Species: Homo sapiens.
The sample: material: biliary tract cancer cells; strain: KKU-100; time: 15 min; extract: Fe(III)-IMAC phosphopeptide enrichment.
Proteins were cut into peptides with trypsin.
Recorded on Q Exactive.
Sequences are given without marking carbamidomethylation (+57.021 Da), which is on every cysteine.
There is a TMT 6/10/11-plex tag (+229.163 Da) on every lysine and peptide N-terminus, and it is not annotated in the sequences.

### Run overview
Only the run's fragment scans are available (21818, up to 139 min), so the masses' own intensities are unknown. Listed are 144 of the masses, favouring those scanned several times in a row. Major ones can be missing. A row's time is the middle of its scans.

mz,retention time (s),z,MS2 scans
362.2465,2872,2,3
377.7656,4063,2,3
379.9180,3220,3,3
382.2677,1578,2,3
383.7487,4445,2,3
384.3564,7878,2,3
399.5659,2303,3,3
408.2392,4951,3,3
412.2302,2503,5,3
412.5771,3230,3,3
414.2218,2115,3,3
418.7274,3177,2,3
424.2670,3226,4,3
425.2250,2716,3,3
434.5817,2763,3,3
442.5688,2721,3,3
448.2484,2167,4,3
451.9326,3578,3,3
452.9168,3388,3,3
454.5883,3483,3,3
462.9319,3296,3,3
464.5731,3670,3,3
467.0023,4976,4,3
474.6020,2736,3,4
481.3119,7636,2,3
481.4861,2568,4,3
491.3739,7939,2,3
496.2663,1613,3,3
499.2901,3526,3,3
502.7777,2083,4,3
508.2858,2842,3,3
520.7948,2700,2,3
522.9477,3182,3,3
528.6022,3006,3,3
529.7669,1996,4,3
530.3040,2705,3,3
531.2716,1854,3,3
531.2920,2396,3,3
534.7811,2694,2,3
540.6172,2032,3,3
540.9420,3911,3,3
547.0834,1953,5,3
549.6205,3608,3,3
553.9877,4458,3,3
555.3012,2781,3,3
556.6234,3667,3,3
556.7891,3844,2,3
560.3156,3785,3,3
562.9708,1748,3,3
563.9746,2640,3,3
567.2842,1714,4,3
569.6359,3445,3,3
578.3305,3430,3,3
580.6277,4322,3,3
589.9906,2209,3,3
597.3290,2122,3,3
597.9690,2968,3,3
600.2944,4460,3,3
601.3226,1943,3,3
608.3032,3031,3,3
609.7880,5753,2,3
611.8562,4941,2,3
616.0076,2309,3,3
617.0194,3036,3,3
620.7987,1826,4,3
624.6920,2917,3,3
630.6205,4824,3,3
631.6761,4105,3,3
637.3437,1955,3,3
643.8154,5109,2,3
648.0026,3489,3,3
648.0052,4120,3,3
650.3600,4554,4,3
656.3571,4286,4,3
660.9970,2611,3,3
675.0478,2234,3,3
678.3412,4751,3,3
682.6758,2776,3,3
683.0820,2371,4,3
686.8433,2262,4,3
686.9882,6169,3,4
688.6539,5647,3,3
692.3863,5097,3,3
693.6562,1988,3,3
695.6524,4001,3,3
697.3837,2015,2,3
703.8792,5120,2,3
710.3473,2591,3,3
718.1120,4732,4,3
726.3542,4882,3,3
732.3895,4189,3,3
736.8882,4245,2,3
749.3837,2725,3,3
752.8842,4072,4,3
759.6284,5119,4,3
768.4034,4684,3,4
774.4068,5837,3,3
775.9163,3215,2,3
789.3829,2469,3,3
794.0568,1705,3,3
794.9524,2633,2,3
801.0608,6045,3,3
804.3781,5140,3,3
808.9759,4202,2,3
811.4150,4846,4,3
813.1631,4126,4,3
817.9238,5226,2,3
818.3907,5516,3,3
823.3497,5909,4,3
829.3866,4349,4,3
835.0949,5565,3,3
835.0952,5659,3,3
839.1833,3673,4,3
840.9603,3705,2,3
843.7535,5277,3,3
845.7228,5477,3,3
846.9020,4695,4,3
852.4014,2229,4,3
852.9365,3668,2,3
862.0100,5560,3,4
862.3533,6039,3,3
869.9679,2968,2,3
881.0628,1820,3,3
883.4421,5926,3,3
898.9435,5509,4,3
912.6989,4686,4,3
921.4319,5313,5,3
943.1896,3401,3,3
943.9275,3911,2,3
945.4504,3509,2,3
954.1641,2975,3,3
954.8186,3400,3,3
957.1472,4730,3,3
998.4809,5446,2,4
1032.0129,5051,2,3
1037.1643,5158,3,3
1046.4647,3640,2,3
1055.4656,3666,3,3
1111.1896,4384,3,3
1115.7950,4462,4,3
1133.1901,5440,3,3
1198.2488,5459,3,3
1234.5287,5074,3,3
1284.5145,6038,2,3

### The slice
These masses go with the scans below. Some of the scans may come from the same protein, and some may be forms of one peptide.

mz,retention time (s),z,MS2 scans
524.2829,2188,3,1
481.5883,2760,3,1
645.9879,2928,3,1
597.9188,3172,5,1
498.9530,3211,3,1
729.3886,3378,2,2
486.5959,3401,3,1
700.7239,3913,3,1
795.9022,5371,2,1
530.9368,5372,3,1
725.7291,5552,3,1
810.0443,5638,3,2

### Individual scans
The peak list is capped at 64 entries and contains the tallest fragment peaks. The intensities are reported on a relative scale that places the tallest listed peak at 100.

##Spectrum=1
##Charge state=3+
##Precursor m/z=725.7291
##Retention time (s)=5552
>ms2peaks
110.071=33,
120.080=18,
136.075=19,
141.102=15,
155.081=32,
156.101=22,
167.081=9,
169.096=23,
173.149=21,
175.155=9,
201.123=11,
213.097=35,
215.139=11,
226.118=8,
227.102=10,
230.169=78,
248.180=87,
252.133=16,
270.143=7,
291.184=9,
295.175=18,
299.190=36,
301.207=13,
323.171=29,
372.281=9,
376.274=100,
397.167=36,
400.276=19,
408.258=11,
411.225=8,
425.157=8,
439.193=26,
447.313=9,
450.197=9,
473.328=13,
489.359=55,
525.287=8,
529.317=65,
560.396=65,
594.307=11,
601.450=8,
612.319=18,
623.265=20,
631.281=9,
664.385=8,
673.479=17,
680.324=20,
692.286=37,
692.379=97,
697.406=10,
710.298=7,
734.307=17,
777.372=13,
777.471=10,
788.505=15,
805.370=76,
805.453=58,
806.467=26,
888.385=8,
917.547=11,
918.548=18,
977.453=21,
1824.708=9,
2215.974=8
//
Candidate peptides:
  S(ph)PESLPGPALEDIAIK, 0.99
From: Microtubule-associated protein 1A (MAP1A, P78559)
Labelled peaks: y1 at 376.274, y2 at 489.359, y3 at 560.396, y4 at 673.479, y5 at 788.505, y6 at 917.547, b1 at 397.167, b3 at 623.265, b4 at 710.298, b7 at 977.453, b3-H3PO4 at 525.287, b4-H3PO4 at 612.319, b4-H2O at 692.286, b5-H2O at 805.370, int. GPA at 226.118, int. PGP at 252.133, int. PGPA at 323.171, int. PALE at 411.225, intact tag at 230.169

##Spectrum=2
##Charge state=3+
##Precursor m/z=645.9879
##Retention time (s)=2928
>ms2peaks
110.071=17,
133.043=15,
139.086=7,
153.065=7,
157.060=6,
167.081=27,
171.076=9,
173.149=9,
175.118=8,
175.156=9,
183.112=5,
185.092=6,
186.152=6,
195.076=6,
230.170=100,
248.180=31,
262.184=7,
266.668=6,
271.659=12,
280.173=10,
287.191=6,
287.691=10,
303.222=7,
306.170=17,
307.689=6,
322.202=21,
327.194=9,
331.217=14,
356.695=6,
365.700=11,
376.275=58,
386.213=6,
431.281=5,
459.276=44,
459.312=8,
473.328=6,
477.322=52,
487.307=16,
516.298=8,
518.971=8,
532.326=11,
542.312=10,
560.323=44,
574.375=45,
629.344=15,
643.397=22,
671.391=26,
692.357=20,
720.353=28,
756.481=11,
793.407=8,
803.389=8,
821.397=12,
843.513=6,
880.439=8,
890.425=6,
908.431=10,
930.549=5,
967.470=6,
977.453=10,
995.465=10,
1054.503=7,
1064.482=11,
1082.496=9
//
Candidate peptides:
  TQTCTSSSLS(ph)PTK, 0.99
From: E3 ubiquitin-protein ligase TRIM8 (TRIM8, Q9BZR9)
Labelled peaks: y1 at 376.275, y2 at 477.322, y3 at 574.375, y3(2+) at 287.691, b1 at 331.217, b2 at 459.276, b3 at 560.323, b4 at 720.353, b5 at 821.397, b6 at 908.431, b7 at 995.465, b8 at 1082.496, y2-H2O at 459.312, y4-H3PO4 at 643.397, y4-H3PO4(2+) at 322.202, y5-H3PO4 at 756.481, y6-H3PO4 at 843.513, y7-H3PO4 at 930.549, b3-H2O at 542.312, b6-H2O at 890.425, b7-H2O at 977.453, b8-H2O at 1064.482, a1 at 303.222, a2 at 431.281, a3 at 532.326, a4 at 692.357, a5 at 793.407, a6 at 880.439, a7 at 967.470, a8 at 1054.503, immonium C(cam) at 133.043, intact tag at 230.170

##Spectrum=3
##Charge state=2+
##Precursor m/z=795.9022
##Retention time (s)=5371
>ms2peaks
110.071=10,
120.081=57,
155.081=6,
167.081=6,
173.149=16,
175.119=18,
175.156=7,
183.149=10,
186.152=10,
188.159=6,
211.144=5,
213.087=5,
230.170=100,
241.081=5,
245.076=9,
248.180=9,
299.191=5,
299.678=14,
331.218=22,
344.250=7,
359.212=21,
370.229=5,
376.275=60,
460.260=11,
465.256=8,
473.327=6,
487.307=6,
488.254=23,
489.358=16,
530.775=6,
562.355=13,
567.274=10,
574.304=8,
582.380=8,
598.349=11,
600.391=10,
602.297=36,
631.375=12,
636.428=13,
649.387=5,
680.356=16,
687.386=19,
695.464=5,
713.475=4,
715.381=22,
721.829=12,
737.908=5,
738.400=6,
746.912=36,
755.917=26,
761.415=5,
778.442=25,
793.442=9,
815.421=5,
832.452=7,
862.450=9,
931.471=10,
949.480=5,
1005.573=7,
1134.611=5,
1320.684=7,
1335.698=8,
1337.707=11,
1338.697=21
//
Candidate peptides:
  EENLFS(ph)WK, 0.99
From: Coilin (COIL, P38432)
Labelled peaks: y1 at 376.275, y2 at 562.355, b1 at 359.212, b2 at 488.254, b3 at 602.297, b4 at 715.381, b5 at 862.450, y3-H3PO4 at 631.375, y4-H3PO4 at 778.442, y6-H3PO4 at 1005.573, y7-H3PO4 at 1134.611, b6-H3PO4 at 931.471, a1 at 331.218, a2 at 460.260, a3 at 574.304, a4 at 687.386, p-H3PO4(2+) at 746.912, immonium F at 120.081, intact tag at 230.170

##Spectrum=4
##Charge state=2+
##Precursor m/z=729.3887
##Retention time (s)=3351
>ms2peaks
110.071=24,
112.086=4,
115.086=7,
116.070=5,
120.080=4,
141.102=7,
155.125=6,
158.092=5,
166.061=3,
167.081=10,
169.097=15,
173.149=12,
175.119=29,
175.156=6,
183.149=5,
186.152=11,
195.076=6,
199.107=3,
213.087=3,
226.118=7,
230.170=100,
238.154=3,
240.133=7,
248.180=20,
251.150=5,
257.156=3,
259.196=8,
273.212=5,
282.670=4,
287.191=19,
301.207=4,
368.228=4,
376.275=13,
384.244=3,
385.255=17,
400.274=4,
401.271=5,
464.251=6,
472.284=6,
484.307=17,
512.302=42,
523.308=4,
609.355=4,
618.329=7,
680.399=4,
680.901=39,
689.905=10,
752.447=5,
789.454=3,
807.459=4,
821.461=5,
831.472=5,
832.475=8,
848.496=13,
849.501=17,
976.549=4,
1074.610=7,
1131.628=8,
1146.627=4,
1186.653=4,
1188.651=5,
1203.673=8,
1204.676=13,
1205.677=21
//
Candidate peptides:
  GPQPPTVS(ph)PIR, 0.65
  GPQPPT(ph)VSPIR, 0.35
From: 28S rRNA (cytosine(4447)-C(5))-methyltransferase (NOP2, P46087)
Labelled peaks for the leading candidate: y1 at 175.119, y3 at 385.255, b1 at 287.191, b2 at 384.244, b3 at 512.302, b4 at 609.355, b6 at 807.459, y1-NH3 at 158.092, y3-NH3 at 368.228, y8-H3PO4 at 848.496, y9-H3PO4 at 976.549, a1 at 259.196, a3 at 484.307, p-H3PO4(2+) at 680.399, immonium R-NH3 at 112.086, intact tag at 230.170

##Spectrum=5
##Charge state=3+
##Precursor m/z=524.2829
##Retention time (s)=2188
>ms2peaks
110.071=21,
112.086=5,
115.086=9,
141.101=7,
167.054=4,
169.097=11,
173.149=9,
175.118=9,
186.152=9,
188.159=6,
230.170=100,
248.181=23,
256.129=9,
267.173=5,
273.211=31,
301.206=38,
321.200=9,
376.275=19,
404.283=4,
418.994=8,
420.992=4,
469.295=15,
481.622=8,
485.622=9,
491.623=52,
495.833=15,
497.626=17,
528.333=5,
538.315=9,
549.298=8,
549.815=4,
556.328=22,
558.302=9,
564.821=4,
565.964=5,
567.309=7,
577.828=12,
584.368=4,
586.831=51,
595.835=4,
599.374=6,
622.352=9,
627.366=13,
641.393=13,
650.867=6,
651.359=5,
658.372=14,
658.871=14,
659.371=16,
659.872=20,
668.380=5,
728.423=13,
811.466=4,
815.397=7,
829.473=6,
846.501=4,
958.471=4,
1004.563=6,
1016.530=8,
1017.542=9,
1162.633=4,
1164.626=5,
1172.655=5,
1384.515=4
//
Candidate peptides:
  APASATSGS(ph)RK, 0.50
  APASATS(ph)GSRK, 0.45
  APASAT(ph)SGSRK, 0.05
From: DNA replication factor Cdt1 (CDT1, Q9H211)
Labelled peaks for the leading candidate: y1 at 376.275, b1 at 301.206, b3 at 469.295, b4 at 556.328, b5 at 627.366, y6-H3PO4 at 846.501, y8-H3PO4 at 1004.563, y10-H3PO4 at 1172.655, y10-H3PO4(2+) at 586.831, b4-H2O at 538.315, b10-H3PO4(2+) at 549.298, a1 at 273.211, a4 at 528.333, a5 at 599.374, p-H3PO4(3+) at 491.623, int. PAS at 256.129, immonium R-NH3 at 112.086, intact tag at 230.170

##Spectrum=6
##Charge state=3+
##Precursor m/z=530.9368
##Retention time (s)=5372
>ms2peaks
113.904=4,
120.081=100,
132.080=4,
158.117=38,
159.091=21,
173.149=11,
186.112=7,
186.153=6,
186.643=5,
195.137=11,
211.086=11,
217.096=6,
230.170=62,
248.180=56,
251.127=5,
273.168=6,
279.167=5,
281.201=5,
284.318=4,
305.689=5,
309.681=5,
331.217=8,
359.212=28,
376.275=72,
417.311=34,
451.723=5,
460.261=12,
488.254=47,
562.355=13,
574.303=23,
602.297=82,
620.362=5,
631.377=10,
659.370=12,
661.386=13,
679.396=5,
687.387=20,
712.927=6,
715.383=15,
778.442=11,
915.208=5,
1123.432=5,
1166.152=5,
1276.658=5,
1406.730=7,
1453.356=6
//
Same neutral mass as scan 3, in a different charge state and at about the same time. The peaks in common include scan 3's b1, b2, b3, b4, y1 and y2.
Candidate peptides:
  EENLFS(ph)WK, 0.99
From: Coilin (COIL, P38432)
Labelled peaks: y1 at 376.275, y2 at 562.355, b1 at 359.212, b2 at 488.254, b3 at 602.297, b4 at 715.383, y2-NH3(2+) at 273.168, y3-H3PO4 at 631.377, y4-H3PO4 at 778.442, a1 at 331.217, a2 at 460.261, a3 at 574.303, a4 at 687.387, immonium F at 120.081, immonium W at 159.091, intact tag at 230.170

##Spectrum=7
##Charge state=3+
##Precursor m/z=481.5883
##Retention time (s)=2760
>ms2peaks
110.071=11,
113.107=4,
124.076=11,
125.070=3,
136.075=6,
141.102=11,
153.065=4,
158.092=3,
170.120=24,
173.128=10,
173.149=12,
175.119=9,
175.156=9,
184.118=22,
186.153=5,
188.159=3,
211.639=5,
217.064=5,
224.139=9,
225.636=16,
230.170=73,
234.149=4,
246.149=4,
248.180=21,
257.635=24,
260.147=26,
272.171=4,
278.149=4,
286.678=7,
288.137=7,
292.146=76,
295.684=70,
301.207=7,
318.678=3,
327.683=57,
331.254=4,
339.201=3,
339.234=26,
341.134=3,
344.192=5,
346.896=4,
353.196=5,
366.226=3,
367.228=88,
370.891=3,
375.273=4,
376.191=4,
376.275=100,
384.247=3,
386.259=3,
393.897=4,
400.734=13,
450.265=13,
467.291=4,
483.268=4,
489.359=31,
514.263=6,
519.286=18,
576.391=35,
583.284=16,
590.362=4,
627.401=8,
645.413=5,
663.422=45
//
Candidate peptides:
  HM(ox)S(ph)VSSIK, 0.99
From: Replication protein A 32 kDa subunit (RPA2, P15927)
Labelled peaks: y1 at 376.275, y2 at 489.359, y3 at 576.391, y4 at 663.422, b1 at 367.228, b1(2+) at 184.118, b2 at 514.263, b2(2+) at 257.635, b3(2+) at 341.134, y4-H2O at 645.413, b2-CH4SO at 450.265, b3-H3PO4 at 583.284, b3-H3PO4(2+) at 292.146, a1 at 339.234, immonium H at 110.071, intact tag at 230.170

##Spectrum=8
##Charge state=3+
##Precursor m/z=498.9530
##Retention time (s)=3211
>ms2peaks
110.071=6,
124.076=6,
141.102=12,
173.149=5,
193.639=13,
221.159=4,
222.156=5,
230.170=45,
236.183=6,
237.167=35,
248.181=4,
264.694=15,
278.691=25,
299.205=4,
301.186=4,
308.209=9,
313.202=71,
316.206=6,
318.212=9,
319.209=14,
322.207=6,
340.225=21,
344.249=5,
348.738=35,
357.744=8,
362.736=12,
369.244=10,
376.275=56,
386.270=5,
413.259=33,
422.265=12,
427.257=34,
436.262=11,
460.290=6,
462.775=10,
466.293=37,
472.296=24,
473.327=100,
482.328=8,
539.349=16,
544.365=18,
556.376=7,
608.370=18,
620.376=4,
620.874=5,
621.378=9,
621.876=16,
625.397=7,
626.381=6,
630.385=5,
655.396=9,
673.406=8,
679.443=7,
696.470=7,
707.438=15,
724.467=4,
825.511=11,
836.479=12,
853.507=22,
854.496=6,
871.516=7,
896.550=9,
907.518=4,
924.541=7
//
Candidate peptides:
  RLGS(ph)VEAPK, 0.99
From: 28S rRNA (cytosine(4447)-C(5))-methyltransferase (NOP2, P46087)
Labelled peaks: y1 at 376.275, y2 at 473.327, y2(2+) at 237.167, y3 at 544.365, y4 at 673.406, b1 at 386.270, b1(2+) at 193.639, b3 at 556.376, b3(2+) at 278.691, y4-H2O at 655.396, b2-NH3 at 482.328, b3-NH3 at 539.349, b4-H3PO4 at 625.397, b4-H3PO4(2+) at 313.202, b5-H3PO4 at 724.467, b5-H3PO4(2+) at 362.736, b6-H3PO4 at 853.507, b6-H3PO4(2+) at 427.257, b7-H3PO4 at 924.541, b7-H3PO4(2+) at 462.775, p-H3PO4(3+) at 466.293, intact tag at 230.170

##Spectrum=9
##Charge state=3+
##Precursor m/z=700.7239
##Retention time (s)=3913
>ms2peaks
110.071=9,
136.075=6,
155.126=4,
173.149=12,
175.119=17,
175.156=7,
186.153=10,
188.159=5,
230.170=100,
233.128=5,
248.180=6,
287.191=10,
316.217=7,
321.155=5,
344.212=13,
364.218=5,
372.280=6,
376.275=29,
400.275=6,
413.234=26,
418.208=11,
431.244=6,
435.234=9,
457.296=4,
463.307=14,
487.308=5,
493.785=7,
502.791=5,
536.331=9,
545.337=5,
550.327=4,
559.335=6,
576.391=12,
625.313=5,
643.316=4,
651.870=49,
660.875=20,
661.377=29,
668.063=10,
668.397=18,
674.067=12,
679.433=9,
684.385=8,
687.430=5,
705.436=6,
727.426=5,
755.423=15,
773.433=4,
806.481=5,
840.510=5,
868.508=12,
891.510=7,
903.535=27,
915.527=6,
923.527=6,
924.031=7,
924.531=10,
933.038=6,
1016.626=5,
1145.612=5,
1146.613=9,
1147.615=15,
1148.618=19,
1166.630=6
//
Candidate peptides:
  NSS(ph)EKLPTELSK, 0.80
  NS(ph)SEKLPTELSK, 0.20
From: Coilin (COIL, P38432)
Labelled peaks for the leading candidate: y1 at 376.275, y2 at 463.307, y3 at 576.391, y4 at 705.436, y5 at 806.481, y6 at 903.535, y7 at 1016.626, b1 at 344.212, b2 at 431.244, b2-H2O at 413.234, b5-H3PO4(2+) at 493.785, b6-H3PO4(2+) at 550.327, a1 at 316.217, p-H3PO4(3+) at 668.063, intact tag at 230.170, p-H3PO4(3+) iso1 at 668.397

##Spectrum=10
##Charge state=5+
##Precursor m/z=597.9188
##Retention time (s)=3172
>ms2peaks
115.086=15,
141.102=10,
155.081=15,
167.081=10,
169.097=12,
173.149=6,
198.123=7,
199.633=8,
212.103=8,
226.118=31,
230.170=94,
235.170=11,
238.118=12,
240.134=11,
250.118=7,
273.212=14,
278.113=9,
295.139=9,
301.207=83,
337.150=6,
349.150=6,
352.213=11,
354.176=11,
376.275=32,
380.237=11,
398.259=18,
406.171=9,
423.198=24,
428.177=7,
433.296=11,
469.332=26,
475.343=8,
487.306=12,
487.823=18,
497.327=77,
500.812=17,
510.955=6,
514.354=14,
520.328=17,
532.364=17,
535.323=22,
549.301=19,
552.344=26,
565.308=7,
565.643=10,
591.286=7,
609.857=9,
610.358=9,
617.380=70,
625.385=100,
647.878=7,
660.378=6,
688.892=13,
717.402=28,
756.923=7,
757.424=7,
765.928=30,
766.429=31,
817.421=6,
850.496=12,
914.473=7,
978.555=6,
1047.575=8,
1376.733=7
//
Candidate peptides:
  APVQPQQS(ph)PAAAPGGTDEKPSGK, 0.99
From: 26S proteasome non-ATPase regulatory subunit 2 (PSMD2, Q13200)
Labelled peaks: y1 at 376.275, y2 at 433.296, y3 at 520.328, y4 at 617.380, y5(2+) at 487.823, y6(2+) at 552.344, y7(2+) at 609.857, y8(2+) at 660.378, y9(2+) at 688.892, y10(2+) at 717.402, y11(2+) at 765.928, y11(3+) at 510.955, b1 at 301.207, b2 at 398.259, b3 at 497.327, b4 at 625.385, b6 at 850.496, b7 at 978.555, y11-H2O(2+) at 756.923, b8-H3PO4 at 1047.575, a1 at 273.212, a3 at 469.332, int. PA-CO at 141.102, int. PG at 155.081, int. PA at 169.097, int. QP-CO at 198.123, int. PGG at 212.103, int. QP at 226.118, int. PAA at 240.134, int. QPQ at 354.176, int. PGGTD at 428.177, int. EK at 487.306, intact tag at 230.170, y7(2+) iso1 at 610.358, y11-H2O(2+) iso1 at 757.424, y11(2+) iso1 at 766.429

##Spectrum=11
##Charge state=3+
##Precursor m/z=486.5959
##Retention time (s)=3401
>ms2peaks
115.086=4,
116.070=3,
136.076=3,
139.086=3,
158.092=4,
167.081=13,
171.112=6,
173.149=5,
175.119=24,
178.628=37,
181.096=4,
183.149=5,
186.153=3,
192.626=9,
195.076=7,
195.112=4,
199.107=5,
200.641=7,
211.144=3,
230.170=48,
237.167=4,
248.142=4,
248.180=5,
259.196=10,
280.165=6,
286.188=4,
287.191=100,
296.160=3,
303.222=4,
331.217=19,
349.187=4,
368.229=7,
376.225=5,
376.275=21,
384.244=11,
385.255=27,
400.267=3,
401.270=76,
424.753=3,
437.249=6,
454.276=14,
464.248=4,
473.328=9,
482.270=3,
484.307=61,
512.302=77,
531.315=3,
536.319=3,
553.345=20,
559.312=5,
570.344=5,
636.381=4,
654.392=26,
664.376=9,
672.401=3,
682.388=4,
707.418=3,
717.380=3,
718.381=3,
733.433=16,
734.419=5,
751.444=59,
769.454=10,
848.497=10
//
Candidate peptides:
  GPQPPTVS(ph)PIR, 0.99
From: 28S rRNA (cytosine(4447)-C(5))-methyltransferase (NOP2, P46087)
Labelled peaks: y1 at 175.119, y3 at 385.255, b1 at 287.191, b2 at 384.244, b3 at 512.302, y1-NH3 at 158.092, y3-NH3 at 368.229, y4-H3PO4 at 454.276, y5-H3PO4 at 553.345, y6-H3PO4 at 654.392, y7-H3PO4 at 751.444, y7-H3PO4(2+) at 376.225, y8-H3PO4 at 848.497, y8-H3PO4(2+) at 424.753, a1 at 259.196, a3 at 484.307, int. PT-CO at 171.112, int. PT-H2O at 181.096, int. PI-CO at 183.149, int. PP at 195.112, int. PT at 199.107, int. PI at 211.144, int. PPT at 296.160, intact tag at 230.170

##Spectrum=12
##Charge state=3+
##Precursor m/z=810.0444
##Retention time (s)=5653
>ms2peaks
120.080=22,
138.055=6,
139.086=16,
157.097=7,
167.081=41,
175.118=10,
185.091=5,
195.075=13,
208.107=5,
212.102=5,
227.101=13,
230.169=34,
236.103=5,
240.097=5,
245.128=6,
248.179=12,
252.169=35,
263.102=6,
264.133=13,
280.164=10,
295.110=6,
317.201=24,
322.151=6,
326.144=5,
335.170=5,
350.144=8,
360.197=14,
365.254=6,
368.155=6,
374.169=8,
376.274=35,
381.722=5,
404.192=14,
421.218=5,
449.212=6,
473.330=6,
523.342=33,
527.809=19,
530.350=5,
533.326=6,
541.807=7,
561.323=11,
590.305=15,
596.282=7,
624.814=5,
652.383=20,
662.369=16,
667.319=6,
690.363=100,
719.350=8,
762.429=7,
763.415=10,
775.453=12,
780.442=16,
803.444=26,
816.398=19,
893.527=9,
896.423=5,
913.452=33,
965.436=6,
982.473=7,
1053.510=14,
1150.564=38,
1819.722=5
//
Candidate peptides:
  SPFEIIS(ph)PPAS(ph)PPEMVGQR, 0.99
From: Microtubule-associated protein 1A (MAP1A, P78559)
Labelled peaks: y1 at 175.118, y3 at 360.197, y5 at 590.305, y6 at 719.350, y7 at 816.398, y8 at 913.452, b1 at 317.201, b3 at 561.323, b4 at 690.363, b5 at 803.444, y8-NH3 at 896.423, y9-H3PO4 at 982.473, y10-H3PO4 at 1053.510, y11-H3PO4 at 1150.564, a3 at 533.326, a4 at 662.369, a5 at 775.453, int. PFE at 374.169, immonium F at 120.080, intact tag at 230.169

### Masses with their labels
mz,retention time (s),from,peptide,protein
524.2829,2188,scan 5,APASATSGS(ph)RK (site uncertain),CDT1
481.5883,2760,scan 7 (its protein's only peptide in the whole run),HM(ox)S(ph)VSSIK,RPA2 (rests on one peptide)
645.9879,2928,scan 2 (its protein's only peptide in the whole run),TQTCTSSSLS(ph)PTK,TRIM8 (rests on one peptide)
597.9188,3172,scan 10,APVQPQQS(ph)PAAAPGGTDEKPSGK,PSMD2
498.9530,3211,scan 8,RLGS(ph)VEAPK,NOP2
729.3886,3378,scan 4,GPQPPTVS(ph)PIR (site uncertain),NOP2
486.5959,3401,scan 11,GPQPPTVS(ph)PIR,NOP2
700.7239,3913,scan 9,NSS(ph)EKLPTELSK (site uncertain),COIL
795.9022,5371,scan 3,EENLFS(ph)WK,COIL
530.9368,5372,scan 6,EENLFS(ph)WK,COIL
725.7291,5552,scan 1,S(ph)PESLPGPALEDIAIK,MAP1A
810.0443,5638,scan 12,SPFEIIS(ph)PPAS(ph)PPEMVGQR,MAP1A

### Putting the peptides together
- Scans 1 and 12: 2 peptides of Microtubule-associated protein 1A (MAP1A, P78559). These scans cover residues 1326-1341 and 1791-1809 of its 2803 residues.
- Scans 3, 6 and 9: 2 peptides of Coilin (COIL, P38432). These scans cover residues 270-281 and 398-405 of its 576 residues.
- Scans 4, 8 and 11: 2 peptides of 28S rRNA (cytosine(4447)-C(5))-methyltransferase (NOP2, P46087). These scans cover residues 55-63 and 779-789 of its 812 residues.